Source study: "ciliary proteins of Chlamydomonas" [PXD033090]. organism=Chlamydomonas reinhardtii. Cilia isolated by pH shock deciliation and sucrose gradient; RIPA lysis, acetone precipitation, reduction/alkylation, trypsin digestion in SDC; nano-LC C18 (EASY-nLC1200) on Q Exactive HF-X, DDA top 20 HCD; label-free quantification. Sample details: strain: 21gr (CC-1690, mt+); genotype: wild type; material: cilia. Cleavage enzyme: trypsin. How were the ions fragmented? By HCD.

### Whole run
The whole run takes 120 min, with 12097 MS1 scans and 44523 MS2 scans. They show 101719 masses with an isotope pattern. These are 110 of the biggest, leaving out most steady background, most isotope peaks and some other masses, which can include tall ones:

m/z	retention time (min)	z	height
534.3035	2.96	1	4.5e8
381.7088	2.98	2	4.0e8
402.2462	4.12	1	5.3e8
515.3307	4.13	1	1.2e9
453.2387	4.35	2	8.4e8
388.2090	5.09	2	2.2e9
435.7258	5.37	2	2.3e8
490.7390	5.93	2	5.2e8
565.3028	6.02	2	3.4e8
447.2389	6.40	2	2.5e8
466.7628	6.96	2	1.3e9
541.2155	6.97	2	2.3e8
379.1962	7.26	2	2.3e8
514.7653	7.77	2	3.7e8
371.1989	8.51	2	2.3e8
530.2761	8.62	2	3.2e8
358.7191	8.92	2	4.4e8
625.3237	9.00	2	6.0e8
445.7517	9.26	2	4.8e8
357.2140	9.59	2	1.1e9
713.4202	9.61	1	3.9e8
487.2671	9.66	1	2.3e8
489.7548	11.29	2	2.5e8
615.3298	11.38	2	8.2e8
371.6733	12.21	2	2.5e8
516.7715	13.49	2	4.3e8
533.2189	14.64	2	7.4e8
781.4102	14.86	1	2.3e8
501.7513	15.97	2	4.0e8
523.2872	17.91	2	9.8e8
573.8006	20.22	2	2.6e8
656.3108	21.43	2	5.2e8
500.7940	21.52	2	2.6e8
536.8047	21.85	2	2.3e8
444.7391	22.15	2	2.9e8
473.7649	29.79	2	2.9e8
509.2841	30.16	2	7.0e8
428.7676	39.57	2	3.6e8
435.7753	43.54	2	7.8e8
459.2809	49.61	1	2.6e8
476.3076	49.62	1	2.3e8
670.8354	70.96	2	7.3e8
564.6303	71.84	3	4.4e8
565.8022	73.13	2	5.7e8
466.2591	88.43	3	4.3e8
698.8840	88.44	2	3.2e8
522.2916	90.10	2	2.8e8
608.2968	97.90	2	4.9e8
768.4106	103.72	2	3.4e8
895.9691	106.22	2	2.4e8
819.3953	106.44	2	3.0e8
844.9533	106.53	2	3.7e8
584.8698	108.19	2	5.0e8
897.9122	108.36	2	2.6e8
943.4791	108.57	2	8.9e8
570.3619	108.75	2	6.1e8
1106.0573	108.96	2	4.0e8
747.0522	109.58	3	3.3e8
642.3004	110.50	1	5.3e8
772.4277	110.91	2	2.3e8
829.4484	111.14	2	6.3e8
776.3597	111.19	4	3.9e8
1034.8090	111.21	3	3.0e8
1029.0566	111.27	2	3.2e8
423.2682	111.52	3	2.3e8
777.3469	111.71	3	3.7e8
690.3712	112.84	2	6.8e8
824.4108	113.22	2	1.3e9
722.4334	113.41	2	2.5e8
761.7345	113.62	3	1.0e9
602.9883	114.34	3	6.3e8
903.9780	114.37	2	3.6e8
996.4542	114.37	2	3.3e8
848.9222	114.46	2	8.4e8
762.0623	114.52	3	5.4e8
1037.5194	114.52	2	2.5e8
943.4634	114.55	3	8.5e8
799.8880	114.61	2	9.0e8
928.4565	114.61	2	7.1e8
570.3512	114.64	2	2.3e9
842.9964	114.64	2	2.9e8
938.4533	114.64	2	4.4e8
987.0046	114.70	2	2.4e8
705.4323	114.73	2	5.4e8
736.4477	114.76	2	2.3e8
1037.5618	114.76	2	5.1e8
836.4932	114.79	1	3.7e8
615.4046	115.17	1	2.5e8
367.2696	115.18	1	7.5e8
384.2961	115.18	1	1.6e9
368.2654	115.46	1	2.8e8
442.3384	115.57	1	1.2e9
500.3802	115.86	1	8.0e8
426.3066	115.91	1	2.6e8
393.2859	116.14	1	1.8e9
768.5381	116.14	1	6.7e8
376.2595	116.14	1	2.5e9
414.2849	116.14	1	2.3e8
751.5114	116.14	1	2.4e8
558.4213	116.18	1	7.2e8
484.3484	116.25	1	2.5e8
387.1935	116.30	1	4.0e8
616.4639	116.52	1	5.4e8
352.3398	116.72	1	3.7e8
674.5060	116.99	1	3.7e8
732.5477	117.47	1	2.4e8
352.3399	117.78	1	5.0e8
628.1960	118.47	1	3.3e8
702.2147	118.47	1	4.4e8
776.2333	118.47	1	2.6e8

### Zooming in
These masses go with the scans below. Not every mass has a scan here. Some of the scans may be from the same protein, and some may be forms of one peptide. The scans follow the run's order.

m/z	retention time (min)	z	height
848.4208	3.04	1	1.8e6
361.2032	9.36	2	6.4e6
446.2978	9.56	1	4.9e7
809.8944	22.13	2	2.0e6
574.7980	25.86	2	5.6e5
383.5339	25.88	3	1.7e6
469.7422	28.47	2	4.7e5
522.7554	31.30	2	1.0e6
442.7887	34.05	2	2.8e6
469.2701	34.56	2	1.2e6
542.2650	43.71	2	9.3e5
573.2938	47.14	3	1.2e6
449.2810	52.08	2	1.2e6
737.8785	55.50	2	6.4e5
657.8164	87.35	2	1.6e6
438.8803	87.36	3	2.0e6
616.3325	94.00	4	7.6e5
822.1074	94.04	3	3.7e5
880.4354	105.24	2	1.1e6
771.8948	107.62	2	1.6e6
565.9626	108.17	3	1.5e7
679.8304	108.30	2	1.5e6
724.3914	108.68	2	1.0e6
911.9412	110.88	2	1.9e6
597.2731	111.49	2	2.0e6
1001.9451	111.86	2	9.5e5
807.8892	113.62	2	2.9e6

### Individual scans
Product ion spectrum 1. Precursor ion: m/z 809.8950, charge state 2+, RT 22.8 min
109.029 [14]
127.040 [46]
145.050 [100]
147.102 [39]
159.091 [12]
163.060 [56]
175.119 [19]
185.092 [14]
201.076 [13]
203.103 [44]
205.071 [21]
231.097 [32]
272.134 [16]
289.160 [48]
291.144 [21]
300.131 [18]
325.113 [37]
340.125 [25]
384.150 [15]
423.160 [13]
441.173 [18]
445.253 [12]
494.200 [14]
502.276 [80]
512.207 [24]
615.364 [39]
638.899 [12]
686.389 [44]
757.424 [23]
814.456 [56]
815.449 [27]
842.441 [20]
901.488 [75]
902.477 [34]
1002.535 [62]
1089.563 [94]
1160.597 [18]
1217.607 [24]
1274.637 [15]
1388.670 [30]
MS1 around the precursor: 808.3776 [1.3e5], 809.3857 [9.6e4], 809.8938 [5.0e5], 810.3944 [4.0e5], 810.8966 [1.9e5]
Annotation:
ion	m/z
y1	175.119
y3	289.160
y5	445.253
y6	502.276
y7	615.364
y8	686.389
y9	757.424
y10	814.456
y11	901.488
y12	1002.535
y13	1089.563
y14	1160.597
y15	1217.607
y16	1274.637
y18	1388.670
b2	231.097
y3-NH3	272.134
b5-H2O	384.150
b6-H2O	441.173
b7-H2O	512.207
a2	203.103
Interpretation: TEGGGGASTSGAALGGVGGR
Estimated probability: 0.99
Other contenders: none found
Source protein: EML-like second beta-propeller domain-containing protein (CHLRE_06g303400v5, A0A2K3DR49)

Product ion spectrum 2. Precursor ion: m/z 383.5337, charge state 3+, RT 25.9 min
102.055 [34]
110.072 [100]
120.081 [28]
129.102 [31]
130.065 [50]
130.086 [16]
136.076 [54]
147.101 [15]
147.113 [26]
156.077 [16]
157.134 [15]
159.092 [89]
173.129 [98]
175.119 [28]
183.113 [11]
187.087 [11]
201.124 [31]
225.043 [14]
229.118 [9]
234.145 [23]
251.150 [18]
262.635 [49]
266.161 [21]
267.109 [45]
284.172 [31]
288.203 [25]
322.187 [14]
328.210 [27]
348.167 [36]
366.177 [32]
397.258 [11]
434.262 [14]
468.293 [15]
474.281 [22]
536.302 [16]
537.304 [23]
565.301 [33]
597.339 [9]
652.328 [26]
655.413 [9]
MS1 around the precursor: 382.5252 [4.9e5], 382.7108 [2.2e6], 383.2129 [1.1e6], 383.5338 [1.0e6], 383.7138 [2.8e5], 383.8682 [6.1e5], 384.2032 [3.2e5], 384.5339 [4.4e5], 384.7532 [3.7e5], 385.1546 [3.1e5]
Annotation:
ion	m/z
y1	147.113
y2	284.172
y3	397.258
y4	468.293
y5	597.339
b2	267.109
b3	366.177
y1-H2O	129.102
y1-NH3	130.086
y2-H2O	266.161
b3-H2O	348.167
int. ALH	322.187
imm(E)	102.055
imm(H)	110.072
imm(W)	159.092
Interpretation: HEVWEALHK
Estimated probability: 0.99
Other contenders: none found
Source protein: EML-like second beta-propeller domain-containing protein (CHLRE_06g303400v5, A0A2K3DR49)

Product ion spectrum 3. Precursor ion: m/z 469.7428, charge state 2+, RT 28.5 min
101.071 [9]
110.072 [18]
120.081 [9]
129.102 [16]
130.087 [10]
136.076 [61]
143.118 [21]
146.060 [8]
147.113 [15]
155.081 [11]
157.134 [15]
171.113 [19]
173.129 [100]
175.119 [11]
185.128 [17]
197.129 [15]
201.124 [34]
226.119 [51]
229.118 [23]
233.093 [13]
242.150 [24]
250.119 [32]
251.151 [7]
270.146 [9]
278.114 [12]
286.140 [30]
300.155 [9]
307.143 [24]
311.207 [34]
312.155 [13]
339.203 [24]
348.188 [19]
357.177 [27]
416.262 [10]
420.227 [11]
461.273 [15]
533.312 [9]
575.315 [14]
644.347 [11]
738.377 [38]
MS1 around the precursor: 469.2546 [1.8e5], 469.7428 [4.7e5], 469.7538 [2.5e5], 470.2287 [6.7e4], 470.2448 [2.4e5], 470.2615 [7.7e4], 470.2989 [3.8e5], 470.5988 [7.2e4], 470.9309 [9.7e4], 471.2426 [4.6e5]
Annotation:
ion	m/z
y1	147.113
y2	307.143
y3	420.227
y4	533.312
b2	278.114
y1-H2O	129.102
y1-NH3	130.087
y5-NH3	644.347
a2	250.119
imm(Q)	101.071
imm(Y)	136.076
Interpretation: NYQLLC[+57.0215]K
Estimated probability: 0.99
Other contenders: none found
Source protein: EML-like second beta-propeller domain-containing protein (CHLRE_06g303400v5, A0A2K3DR49)

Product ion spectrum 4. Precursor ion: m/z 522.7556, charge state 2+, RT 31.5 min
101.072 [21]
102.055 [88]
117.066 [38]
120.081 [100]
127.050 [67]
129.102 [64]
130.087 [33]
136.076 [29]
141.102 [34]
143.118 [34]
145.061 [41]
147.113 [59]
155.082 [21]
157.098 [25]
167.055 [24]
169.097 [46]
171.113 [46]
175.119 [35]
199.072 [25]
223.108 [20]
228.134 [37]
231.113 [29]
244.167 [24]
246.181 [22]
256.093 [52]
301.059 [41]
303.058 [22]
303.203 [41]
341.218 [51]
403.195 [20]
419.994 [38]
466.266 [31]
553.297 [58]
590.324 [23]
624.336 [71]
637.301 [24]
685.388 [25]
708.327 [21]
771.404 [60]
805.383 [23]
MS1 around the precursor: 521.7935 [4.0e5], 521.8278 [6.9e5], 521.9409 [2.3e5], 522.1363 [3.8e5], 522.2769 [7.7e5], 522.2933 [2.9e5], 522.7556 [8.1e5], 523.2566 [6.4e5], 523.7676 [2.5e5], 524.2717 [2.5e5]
Annotation:
ion	m/z
y1	147.113
y2	246.181
y3	303.203
y4	466.266
y5	553.297
y6	624.336
y7	771.404
b2	145.061
y1-H2O	129.102
y1-NH3	130.087
b2-H2O	127.050
b3-H2O	256.093
a2	117.066
int. GV	157.098
imm(E)	102.055
imm(F)	120.081
imm(Y)	136.076
Interpretation: GSEFASYGVK
Estimated probability: 0.99
Other contenders: none found
Source protein: EML-like second beta-propeller domain-containing protein (CHLRE_06g303400v5, A0A2K3DR49)

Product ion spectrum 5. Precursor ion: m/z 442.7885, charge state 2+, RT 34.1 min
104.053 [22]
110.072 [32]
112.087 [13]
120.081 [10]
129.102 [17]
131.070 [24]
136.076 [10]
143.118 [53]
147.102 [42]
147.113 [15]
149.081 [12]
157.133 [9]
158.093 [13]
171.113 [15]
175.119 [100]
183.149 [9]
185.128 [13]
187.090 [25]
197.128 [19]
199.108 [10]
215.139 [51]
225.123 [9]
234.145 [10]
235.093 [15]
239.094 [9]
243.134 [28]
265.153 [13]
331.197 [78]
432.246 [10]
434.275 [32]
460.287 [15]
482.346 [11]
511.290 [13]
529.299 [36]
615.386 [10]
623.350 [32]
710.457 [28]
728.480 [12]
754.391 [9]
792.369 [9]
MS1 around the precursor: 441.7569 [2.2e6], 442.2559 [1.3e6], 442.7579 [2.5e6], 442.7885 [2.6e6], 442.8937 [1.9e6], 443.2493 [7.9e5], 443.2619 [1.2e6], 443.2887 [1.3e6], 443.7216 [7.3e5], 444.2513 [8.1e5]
Annotation:
ion	m/z
y1	175.119
y5	615.386
b4	482.346
b6	710.457
y1-NH3	158.093
parent-NH3²⁺	434.275
imm(R-NH3)	112.087
Interpretation: RLVLLDR
Estimated probability: 0.95
Other contenders: none found
Source protein: EML-like second beta-propeller domain-containing protein (CHLRE_06g303400v5, A0A2K3DR49)

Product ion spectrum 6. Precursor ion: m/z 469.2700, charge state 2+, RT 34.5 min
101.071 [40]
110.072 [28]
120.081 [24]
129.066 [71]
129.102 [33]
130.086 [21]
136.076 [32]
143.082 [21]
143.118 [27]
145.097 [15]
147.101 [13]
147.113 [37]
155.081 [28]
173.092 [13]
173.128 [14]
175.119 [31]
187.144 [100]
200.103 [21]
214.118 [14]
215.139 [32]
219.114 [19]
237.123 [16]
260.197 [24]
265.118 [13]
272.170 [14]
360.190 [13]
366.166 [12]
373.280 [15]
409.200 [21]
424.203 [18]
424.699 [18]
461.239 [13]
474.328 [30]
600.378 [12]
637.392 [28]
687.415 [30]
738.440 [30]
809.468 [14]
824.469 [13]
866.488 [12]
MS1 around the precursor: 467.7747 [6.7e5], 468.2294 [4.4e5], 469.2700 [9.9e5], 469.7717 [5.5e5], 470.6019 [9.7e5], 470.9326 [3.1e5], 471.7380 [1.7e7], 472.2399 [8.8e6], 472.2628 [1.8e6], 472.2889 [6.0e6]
Annotation:
ion	m/z
y1	147.113
y2	260.197
y3	373.280
y4	474.328
y5	637.392
y6	738.440
y7	809.468
y8	866.488
b2	129.066
b3	200.103
y1-H2O	129.102
y1-NH3	130.086
a2	101.071
int. TYT	366.166
imm(Y)	136.076
Interpretation: AGATYTLIK
Estimated probability: 0.90
Other contenders: none found
Source protein: EML-like second beta-propeller domain-containing protein (CHLRE_06g303400v5, A0A2K3DR49)

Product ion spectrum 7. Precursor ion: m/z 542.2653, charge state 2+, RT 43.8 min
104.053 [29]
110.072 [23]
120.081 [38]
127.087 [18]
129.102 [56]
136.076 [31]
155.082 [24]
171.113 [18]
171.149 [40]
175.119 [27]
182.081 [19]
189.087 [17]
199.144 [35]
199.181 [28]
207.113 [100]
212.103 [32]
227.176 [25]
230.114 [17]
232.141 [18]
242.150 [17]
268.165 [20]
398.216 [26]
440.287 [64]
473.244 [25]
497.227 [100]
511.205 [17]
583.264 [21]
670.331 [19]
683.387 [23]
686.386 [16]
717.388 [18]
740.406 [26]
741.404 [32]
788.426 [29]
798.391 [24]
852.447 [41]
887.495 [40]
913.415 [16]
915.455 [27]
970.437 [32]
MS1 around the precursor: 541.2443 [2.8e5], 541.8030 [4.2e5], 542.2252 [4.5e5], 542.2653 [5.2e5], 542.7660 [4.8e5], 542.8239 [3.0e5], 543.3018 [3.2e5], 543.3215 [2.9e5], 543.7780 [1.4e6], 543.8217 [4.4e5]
Annotation:
ion	m/z
y1	175.119
y5	670.331
y7	798.391
y8	913.415
y9	970.437
b2	171.113
imm(F)	120.081
imm(Y)	136.076
Interpretation: LGN[+0.9840]GAANFYR
Estimated probability: 0.85
Other contenders: none found
Source protein: EML-like second beta-propeller domain-containing protein (CHLRE_06g303400v5, A0A2K3DR49)

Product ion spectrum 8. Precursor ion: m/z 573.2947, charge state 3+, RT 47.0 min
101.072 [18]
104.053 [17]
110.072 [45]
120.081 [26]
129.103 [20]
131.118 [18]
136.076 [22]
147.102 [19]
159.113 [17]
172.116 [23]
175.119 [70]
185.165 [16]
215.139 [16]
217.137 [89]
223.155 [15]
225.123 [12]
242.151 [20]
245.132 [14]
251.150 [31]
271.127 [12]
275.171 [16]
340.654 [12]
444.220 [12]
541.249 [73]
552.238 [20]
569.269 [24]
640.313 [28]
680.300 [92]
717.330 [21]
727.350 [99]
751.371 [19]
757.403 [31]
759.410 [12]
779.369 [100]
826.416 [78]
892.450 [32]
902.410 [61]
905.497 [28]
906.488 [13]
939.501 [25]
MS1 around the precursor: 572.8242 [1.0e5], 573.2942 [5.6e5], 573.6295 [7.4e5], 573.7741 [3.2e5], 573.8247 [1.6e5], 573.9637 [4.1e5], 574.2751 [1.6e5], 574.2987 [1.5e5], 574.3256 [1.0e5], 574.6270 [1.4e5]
Annotation:
ion	m/z
y1	175.119
y5	541.249
y5²⁺	271.127
y6	640.313
y7	727.350
y8	826.416
y9	939.501
b2	251.150
b5	552.238
b6	680.300
b6²⁺	340.654
b7	779.369
b8	892.450
a2	223.155
a7	751.371
imm(Q)	101.072
imm(H)	110.072
Interpretation: HLADDQVIVSVGGHDR
Estimated probability: 0.99
Other contenders: none found
Source protein: EML-like second beta-propeller domain-containing protein (CHLRE_06g303400v5, A0A2K3DR49)

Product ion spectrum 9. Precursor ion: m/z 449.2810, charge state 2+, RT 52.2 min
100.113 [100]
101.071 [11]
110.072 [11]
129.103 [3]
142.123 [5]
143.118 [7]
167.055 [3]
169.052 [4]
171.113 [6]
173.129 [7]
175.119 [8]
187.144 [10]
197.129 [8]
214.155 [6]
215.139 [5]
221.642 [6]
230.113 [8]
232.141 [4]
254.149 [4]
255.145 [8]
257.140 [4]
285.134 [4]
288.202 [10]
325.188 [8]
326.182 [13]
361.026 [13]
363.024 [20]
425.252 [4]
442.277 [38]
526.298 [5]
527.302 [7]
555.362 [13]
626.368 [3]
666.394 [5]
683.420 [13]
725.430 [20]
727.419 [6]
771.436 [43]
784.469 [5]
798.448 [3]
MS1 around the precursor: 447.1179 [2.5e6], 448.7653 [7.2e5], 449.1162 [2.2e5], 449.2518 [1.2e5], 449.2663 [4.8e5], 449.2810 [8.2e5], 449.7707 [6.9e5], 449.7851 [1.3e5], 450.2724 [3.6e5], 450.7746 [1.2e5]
Annotation:
ion	m/z
y1	175.119
y2	232.141
y4	442.277
y4²⁺	221.642
y5	555.362
y6	683.420
y7	784.469
b2	215.139
y4-NH3	425.252
y6-NH3	666.394
b2-H2O	197.129
b3-H2O	325.188
a2	187.144
imm(Q)	101.071
Interpretation: LTQLPLGR
Estimated probability: 0.99
Other contenders: none found
Source protein: EML-like second beta-propeller domain-containing protein (CHLRE_06g303400v5, A0A2K3DR49)

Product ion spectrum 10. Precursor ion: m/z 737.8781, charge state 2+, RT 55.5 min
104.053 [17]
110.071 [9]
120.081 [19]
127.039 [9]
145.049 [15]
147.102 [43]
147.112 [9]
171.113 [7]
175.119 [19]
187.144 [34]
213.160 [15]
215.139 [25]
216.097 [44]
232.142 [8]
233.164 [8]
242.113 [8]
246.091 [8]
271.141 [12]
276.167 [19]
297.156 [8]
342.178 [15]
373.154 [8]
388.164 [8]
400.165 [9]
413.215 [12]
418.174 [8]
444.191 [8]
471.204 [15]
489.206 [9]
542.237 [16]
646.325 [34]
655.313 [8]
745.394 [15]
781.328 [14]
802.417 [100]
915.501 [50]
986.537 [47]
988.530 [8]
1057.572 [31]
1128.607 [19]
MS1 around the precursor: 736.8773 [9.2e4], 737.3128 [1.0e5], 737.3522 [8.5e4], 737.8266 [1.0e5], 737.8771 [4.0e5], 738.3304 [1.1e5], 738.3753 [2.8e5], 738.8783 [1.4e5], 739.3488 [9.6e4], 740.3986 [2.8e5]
Annotation:
ion	m/z
y1	175.119
y2	232.142
y6	646.325
y7	745.394
y8	802.417
y9	915.501
y10	986.537
y11	1057.572
y12	1128.607
b3	216.097
b5	418.174
b6	489.206
b5-H2O	400.165
b6-H2O	471.204
b7-H2O	542.237
int. LG	171.113
int. GGM	246.091
int. GVGQ	342.178
imm(M)	104.053
Interpretation: TGGMAAALGVGQTQGR
Estimated probability: 0.99
Other contenders: none found
Source protein: EML-like second beta-propeller domain-containing protein (CHLRE_06g303400v5, A0A2K3DR49)

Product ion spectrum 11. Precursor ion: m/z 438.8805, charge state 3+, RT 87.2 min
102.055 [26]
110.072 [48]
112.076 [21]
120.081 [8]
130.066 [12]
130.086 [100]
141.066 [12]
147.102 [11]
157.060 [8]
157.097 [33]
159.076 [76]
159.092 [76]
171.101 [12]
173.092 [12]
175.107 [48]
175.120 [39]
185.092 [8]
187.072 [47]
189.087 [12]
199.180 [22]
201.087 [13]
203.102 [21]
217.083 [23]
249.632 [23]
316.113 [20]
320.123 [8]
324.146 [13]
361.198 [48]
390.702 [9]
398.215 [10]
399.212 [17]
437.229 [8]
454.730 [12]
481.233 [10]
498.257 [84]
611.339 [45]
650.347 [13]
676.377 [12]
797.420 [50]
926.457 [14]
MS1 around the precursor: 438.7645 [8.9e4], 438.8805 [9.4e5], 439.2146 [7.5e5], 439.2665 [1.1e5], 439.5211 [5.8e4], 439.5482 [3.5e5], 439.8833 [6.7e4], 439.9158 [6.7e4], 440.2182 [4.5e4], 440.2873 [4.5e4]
Annotation:
ion	m/z
y1	175.120
y5	676.377
b2	187.072
b3	316.113
b5²⁺	320.123
y6-H2O²⁺	398.215
a2	159.076
imm(E)	102.055
imm(H)	110.072
imm(W)	159.092
Interpretation: DAEWHTWTLR
Estimated probability: 0.90
Other contenders: none found
Source protein: EML-like second beta-propeller domain-containing protein (CHLRE_06g303400v5, A0A2K3DR49)

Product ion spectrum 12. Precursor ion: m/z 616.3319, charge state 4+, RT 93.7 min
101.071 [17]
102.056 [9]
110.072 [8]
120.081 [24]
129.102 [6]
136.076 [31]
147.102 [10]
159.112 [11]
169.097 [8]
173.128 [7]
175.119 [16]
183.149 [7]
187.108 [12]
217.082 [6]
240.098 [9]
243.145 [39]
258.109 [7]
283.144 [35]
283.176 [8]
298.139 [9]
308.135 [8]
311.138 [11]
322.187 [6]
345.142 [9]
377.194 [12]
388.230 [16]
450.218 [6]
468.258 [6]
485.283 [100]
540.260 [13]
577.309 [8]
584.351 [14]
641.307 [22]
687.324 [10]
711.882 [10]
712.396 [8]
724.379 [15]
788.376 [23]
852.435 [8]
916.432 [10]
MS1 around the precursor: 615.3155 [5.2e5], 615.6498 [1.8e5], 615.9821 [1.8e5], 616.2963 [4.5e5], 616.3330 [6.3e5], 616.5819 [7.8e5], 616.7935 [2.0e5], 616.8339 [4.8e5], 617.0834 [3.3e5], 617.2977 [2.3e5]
Annotation:
ion	m/z
y1	175.119
y4	388.230
y5	485.283
y5²⁺	243.145
y6	584.351
b2	311.138
b6	687.324
y5-NH3	468.258
a2	283.144
int. PA	169.097
int. PGK	283.176
int. PAHA	377.194
imm(Q)	101.071
imm(H)	110.072
imm(F)	120.081
imm(Y)	136.076
Interpretation: YFPAHAPGKPIALNDGTQVPGGVR
Estimated probability: 0.90
Other contenders: none found
Source protein: EML-like second beta-propeller domain-containing protein (CHLRE_06g303400v5, A0A2K3DR49)

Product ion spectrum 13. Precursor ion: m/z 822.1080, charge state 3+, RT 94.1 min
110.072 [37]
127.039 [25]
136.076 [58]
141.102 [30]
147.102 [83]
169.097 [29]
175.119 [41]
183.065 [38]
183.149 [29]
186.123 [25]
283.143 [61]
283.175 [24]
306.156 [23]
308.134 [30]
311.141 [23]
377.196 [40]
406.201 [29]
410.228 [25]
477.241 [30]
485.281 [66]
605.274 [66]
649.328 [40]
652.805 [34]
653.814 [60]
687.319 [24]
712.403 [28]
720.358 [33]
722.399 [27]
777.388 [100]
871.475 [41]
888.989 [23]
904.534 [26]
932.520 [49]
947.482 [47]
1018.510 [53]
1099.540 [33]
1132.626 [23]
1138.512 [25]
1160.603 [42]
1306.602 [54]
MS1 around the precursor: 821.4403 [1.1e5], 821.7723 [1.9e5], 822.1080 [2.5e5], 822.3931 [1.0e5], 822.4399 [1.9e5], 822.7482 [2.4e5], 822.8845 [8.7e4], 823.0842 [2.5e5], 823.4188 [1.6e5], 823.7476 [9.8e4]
Annotation:
ion	m/z
y1	175.119
y5	485.281
y7	712.403
y11	1099.540
b2	311.141
b6	687.319
a2	283.143
int. PGK	283.175
int. PAH	306.156
imm(H)	110.072
imm(Y)	136.076
Interpretation: YFPAHAPGKPIALNDGTQVPGGVR isolated at M+2
Estimated probability: 0.85
Other contenders: none found
Source protein: EML-like second beta-propeller domain-containing protein (CHLRE_06g303400v5, A0A2K3DR49)

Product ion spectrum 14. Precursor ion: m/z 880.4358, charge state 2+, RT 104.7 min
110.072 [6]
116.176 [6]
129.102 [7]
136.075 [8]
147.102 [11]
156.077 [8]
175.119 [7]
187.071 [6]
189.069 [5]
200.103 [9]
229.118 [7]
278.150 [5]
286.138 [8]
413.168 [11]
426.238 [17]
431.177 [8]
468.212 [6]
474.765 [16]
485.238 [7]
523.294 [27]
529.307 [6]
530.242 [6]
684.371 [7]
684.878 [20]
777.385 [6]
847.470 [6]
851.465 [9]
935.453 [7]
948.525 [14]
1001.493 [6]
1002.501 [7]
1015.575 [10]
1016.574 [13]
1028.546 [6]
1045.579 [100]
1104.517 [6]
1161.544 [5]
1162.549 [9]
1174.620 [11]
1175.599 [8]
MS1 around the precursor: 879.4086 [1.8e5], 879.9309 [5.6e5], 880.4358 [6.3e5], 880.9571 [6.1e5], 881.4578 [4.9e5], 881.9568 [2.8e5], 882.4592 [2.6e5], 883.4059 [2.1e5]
Annotation:
ion	m/z
y1	175.119
y10	1104.517
y11	1161.544
b2	187.071
b3	286.138
b6	485.238
y11 M+1	1162.549
Interpretation: DAVAGALGPATMQQAAMR isolated at M+1
Estimated probability: 0.85
Other contenders: none found
Source protein: EML-like second beta-propeller domain-containing protein (CHLRE_06g303400v5, A0A2K3DR49)

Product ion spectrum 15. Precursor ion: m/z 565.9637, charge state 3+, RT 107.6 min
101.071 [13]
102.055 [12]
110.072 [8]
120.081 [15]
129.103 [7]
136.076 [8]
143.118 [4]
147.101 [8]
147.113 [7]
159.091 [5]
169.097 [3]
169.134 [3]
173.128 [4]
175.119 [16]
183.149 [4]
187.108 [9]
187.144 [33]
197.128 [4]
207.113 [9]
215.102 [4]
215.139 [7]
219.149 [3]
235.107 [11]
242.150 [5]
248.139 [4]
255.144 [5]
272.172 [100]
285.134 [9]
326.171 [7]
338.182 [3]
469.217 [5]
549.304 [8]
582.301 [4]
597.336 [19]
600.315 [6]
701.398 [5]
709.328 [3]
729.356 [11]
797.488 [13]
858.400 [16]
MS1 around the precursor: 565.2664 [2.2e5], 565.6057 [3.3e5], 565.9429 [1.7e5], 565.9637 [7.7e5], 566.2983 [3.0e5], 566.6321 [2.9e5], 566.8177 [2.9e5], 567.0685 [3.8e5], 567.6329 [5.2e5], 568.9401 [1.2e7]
Annotation:
ion	m/z
y1	175.119
y2	272.172
y5	597.336
b2	285.134
b5	600.315
b6	729.356
b7	858.400
y2-NH3	255.144
b4-H2O	469.217
b5-H2O	582.301
int. TL-CO	187.144
int. TL-H2O	197.128
int. TL	215.139
int. LQ	242.150
int. PLD	326.171
imm(Q)	101.071
imm(E)	102.055
imm(H)	110.072
imm(F)	120.081
Interpretation: HFTTLEELQPLDPR
Estimated probability: 0.99
Other contenders: none found
Source protein: EML-like second beta-propeller domain-containing protein (CHLRE_06g303400v5, A0A2K3DR49)

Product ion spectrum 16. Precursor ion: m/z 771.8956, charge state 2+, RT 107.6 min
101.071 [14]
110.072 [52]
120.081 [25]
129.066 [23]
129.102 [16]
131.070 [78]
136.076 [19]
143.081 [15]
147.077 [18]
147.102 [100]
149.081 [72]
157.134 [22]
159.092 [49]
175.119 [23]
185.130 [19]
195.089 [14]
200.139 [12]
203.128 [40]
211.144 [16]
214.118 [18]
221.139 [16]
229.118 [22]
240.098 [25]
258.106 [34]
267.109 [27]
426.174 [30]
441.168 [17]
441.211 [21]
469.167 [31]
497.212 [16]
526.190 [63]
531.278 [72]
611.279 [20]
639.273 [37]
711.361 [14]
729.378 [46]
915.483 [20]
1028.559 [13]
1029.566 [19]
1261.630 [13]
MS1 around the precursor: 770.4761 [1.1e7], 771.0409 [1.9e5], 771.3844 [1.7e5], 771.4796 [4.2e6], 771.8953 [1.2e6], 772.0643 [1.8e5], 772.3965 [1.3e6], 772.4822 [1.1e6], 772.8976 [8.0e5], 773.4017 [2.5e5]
Annotation:
ion	m/z
y5	531.278
y7	729.378
y9	915.483
y10	1028.559
b2	258.106
y1-H2O	129.102
y7-H2O	711.361
b2-H2O	240.098
b3-H2O	426.174
b4-H2O	497.212
b5-NH3	611.279
imm(Q)	101.071
imm(W)	159.092
Interpretation: EQWALSVPTPGTEK
Estimated probability: 0.90
Other contenders: none found
Source protein: EML-like second beta-propeller domain-containing protein (CHLRE_06g303400v5, A0A2K3DR49)

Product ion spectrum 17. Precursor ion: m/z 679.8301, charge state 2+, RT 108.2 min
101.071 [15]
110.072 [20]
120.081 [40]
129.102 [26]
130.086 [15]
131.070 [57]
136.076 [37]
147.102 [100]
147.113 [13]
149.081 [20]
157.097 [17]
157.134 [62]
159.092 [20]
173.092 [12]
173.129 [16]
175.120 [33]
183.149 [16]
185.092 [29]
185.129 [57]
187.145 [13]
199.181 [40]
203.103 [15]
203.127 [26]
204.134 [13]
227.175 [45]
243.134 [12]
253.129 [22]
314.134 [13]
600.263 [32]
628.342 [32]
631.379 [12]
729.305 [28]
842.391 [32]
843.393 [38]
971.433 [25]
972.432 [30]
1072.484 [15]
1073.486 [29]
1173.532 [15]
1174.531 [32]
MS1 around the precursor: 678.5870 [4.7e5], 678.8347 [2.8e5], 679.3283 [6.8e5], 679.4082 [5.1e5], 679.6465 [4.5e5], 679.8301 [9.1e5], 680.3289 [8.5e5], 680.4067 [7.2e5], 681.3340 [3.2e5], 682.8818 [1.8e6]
Annotation:
ion	m/z
y1	175.120
y4	600.263
y5	729.305
y6	842.391
y7	971.433
y8	1072.484
y9	1173.532
b2	185.129
a2	157.134
imm(Y)	136.076
y6 M+1	843.393
y7 M+1	972.432
y8 M+1	1073.486
y9 M+1	1174.531
Interpretation: LATTELEYMMR isolated at M+1
Estimated probability: 0.99
Other contenders: none found
Source protein: EML-like second beta-propeller domain-containing protein (CHLRE_06g303400v5, A0A2K3DR49)

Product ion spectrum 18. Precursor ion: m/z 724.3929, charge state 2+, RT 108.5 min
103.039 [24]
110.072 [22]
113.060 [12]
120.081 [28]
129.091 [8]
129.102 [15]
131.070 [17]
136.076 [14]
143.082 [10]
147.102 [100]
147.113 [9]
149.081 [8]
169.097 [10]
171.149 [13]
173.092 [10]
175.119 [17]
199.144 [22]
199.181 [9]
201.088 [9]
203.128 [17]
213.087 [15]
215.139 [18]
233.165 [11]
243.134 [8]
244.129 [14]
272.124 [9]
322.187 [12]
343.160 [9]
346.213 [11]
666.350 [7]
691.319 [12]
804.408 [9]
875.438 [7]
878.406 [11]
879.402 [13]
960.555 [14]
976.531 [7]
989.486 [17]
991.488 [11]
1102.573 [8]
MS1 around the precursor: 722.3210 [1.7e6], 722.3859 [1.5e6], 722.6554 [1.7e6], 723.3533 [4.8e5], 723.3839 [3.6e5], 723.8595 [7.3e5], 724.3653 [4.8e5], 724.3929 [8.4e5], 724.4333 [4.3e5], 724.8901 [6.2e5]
Annotation:
ion	m/z
y1	175.119
y6	691.319
y7	804.408
y8	875.438
y9	989.486
y10	1102.573
b2	199.144
b3	346.213
y12-NH3²⁺	666.350
a2	171.149
imm(F)	120.081
Interpretation: VVFINALC[+57.0215]STPAR
Estimated probability: 0.99
Other contenders: none found
Source protein: EML-like second beta-propeller domain-containing protein (CHLRE_06g303400v5, A0A2K3DR49)

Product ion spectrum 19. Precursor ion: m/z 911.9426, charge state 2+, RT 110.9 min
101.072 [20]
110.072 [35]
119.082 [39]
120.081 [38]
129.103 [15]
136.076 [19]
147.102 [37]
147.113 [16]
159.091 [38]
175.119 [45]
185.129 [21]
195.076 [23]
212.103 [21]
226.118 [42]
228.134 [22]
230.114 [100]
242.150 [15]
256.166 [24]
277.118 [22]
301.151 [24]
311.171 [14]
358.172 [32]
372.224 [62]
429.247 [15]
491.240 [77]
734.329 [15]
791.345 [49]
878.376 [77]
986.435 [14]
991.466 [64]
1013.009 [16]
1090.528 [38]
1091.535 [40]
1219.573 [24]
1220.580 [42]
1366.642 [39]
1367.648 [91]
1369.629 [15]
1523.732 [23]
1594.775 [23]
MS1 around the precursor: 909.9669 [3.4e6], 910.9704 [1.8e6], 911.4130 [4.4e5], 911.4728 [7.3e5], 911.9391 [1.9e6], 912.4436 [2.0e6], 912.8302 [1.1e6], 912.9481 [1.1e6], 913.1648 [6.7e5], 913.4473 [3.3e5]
Annotation:
ion	m/z
y1	175.119
y4	491.240
y7	734.329
y8	791.345
y9	878.376
y10	991.466
y11	1090.528
y12	1219.573
y13	1366.642
b2	230.114
b3	301.151
b4	358.172
b2-H2O	212.103
int. AGV	228.134
int. FE	277.118
imm(Q)	101.072
imm(F)	120.081
y11 M+1	1091.535
Interpretation: TQAGVFEVLSGGADGC[+57.0215]VR
Estimated probability: 0.99
Other contenders: none found
Source protein: EML-like second beta-propeller domain-containing protein (CHLRE_06g303400v5, A0A2K3DR49)

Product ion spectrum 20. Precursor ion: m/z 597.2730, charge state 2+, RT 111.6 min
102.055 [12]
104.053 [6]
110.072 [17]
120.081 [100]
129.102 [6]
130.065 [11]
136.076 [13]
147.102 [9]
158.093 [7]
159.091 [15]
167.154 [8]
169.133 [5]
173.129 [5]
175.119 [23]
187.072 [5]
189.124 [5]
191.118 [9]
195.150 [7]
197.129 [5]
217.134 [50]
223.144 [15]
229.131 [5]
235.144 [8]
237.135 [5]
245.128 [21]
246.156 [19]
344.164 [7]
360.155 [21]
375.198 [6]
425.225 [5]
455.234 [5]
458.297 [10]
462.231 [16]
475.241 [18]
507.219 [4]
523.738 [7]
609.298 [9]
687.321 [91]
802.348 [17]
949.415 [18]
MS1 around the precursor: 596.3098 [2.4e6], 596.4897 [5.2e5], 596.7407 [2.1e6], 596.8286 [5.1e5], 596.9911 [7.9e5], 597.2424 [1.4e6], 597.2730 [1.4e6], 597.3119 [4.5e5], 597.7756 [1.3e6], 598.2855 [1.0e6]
Annotation:
ion	m/z
y1	175.119
y3	475.241
y5	687.321
y5²⁺	344.164
y6	802.348
y7	949.415
y8²⁺	523.738
b2	245.128
b4	507.219
y1-NH3	158.093
a2	217.134
int. PFD	360.155
imm(F)	120.081
imm(W)	159.091
Interpretation: FPFDPDNWR
Estimated probability: 0.99
Other contenders: none found
Source protein: EML-like second beta-propeller domain-containing protein (CHLRE_06g303400v5, A0A2K3DR49)

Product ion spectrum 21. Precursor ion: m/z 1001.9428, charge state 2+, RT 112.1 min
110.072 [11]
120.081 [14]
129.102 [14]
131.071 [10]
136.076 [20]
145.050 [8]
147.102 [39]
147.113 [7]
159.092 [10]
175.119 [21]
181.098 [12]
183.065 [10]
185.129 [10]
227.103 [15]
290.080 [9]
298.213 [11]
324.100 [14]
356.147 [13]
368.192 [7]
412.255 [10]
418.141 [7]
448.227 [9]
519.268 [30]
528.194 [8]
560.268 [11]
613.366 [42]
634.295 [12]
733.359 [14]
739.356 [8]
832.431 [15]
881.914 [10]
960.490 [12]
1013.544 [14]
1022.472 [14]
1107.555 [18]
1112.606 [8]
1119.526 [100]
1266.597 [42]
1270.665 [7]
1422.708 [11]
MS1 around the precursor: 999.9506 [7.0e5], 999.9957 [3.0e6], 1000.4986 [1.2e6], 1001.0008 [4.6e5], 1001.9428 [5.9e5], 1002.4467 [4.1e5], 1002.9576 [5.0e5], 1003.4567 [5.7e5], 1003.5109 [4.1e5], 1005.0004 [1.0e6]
Annotation:
ion	m/z
y1	175.119
y7	739.356
y10	1022.472
y11	1119.526
y11²⁺	560.268
y12	1266.597
b2	324.100
int. C[+57.0215]EQ	418.141
imm(F)	120.081
imm(Y)	136.076
Interpretation: YC[+57.0215]EQGVFPPGEFSAAMGR
Estimated probability: 0.90
Other contenders: none found
Source protein: EML-like second beta-propeller domain-containing protein (CHLRE_06g303400v5, A0A2K3DR49)

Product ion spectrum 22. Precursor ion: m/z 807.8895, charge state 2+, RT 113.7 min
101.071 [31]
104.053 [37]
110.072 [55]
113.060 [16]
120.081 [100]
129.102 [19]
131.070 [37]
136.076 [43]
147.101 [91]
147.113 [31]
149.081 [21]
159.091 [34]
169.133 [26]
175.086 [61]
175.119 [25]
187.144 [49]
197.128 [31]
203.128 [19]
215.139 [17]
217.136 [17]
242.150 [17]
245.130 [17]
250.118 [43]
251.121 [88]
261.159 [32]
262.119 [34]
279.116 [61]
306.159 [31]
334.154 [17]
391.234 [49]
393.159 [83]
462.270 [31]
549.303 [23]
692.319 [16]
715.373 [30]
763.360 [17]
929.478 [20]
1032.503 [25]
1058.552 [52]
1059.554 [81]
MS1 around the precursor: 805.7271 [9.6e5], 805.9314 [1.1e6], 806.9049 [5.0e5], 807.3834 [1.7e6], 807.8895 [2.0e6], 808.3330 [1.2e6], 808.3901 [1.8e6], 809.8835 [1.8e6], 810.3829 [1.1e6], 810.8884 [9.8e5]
Annotation:
ion	m/z
y1	147.113
y3	391.234
y4	462.270
y6	692.319
y7	763.360
y10	1058.552
b2	279.116
b3	393.159
y1-H2O	129.102
a2	251.121
imm(M)	104.053
imm(F)	120.081
imm(Y)	136.076
y10 M+1	1059.554
Interpretation: MFNYPVVADDAPFK isolated at M+1
Estimated probability: 0.99
Other contenders: none found
Source protein: EML-like second beta-propeller domain-containing protein (CHLRE_06g303400v5, A0A2K3DR49)

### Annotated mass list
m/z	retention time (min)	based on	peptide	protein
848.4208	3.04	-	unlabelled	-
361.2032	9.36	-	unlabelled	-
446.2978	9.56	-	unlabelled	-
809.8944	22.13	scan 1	TEGGGGASTSGAALGGVGGR	EML-like second beta-propeller domain-containing protein (A0A2K3DR49)
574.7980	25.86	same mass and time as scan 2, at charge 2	HEVWEALHK	EML-like second beta-propeller domain-containing protein (A0A2K3DR49)
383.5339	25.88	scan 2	HEVWEALHK	EML-like second beta-propeller domain-containing protein (A0A2K3DR49)
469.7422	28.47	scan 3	NYQLLC[+57.0215]K	EML-like second beta-propeller domain-containing protein (A0A2K3DR49)
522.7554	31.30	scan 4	GSEFASYGVK	EML-like second beta-propeller domain-containing protein (A0A2K3DR49)
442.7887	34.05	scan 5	RLVLLDR	EML-like second beta-propeller domain-containing protein (A0A2K3DR49)
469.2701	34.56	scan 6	AGATYTLIK	EML-like second beta-propeller domain-containing protein (A0A2K3DR49)
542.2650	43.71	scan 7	LGN[+0.9840]GAANFYR	EML-like second beta-propeller domain-containing protein (A0A2K3DR49)
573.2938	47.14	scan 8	HLADDQVIVSVGGHDR	EML-like second beta-propeller domain-containing protein (A0A2K3DR49)
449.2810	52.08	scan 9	LTQLPLGR	EML-like second beta-propeller domain-containing protein (A0A2K3DR49)
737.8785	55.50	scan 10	TGGMAAALGVGQTQGR	EML-like second beta-propeller domain-containing protein (A0A2K3DR49)
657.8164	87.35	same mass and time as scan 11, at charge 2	DAEWHTWTLR	EML-like second beta-propeller domain-containing protein (A0A2K3DR49)
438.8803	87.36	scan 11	DAEWHTWTLR	EML-like second beta-propeller domain-containing protein (A0A2K3DR49)
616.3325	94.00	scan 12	YFPAHAPGKPIALNDGTQVPGGVR	EML-like second beta-propeller domain-containing protein (A0A2K3DR49)
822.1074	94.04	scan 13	YFPAHAPGKPIALNDGTQVPGGVR isolated at M+2	EML-like second beta-propeller domain-containing protein (A0A2K3DR49)
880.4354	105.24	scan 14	DAVAGALGPATMQQAAMR isolated at M+1	EML-like second beta-propeller domain-containing protein (A0A2K3DR49)
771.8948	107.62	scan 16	EQWALSVPTPGTEK	EML-like second beta-propeller domain-containing protein (A0A2K3DR49)
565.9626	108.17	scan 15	HFTTLEELQPLDPR	EML-like second beta-propeller domain-containing protein (A0A2K3DR49)
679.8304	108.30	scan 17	LATTELEYMMR isolated at M+1	EML-like second beta-propeller domain-containing protein (A0A2K3DR49)
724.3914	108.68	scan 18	VVFINALC[+57.0215]STPAR	EML-like second beta-propeller domain-containing protein (A0A2K3DR49)
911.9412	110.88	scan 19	TQAGVFEVLSGGADGC[+57.0215]VR	EML-like second beta-propeller domain-containing protein (A0A2K3DR49)
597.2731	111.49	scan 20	FPFDPDNWR	EML-like second beta-propeller domain-containing protein (A0A2K3DR49)
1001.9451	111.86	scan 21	YC[+57.0215]EQGVFPPGEFSAAMGR	EML-like second beta-propeller domain-containing protein (A0A2K3DR49)
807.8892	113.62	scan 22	MFNYPVVADDAPFK isolated at M+1	EML-like second beta-propeller domain-containing protein (A0A2K3DR49)

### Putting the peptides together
- Scans 1, 2, 3, 4, 5, 6, 7, 8, 9, 10, 11, 12, 13, 14, 15, 16, 17, 18, 19, 20, 21 and 22: 21 peptides of EML-like second beta-propeller domain-containing protein (CHLRE_06g303400v5, A0A2K3DR49). These scans cover residues 65-80, 144-153, 165-182, 191-204, 292-302, 384-390, 411-423, 460-477, 725-733, 803-816, 898-907, 975-1007, 1014-1031, 1053-1060, 1255-1261, 1317-1326, 1400-1413, 1427-1442, 1496-1504 and 1690-1709 of its 1749 residues.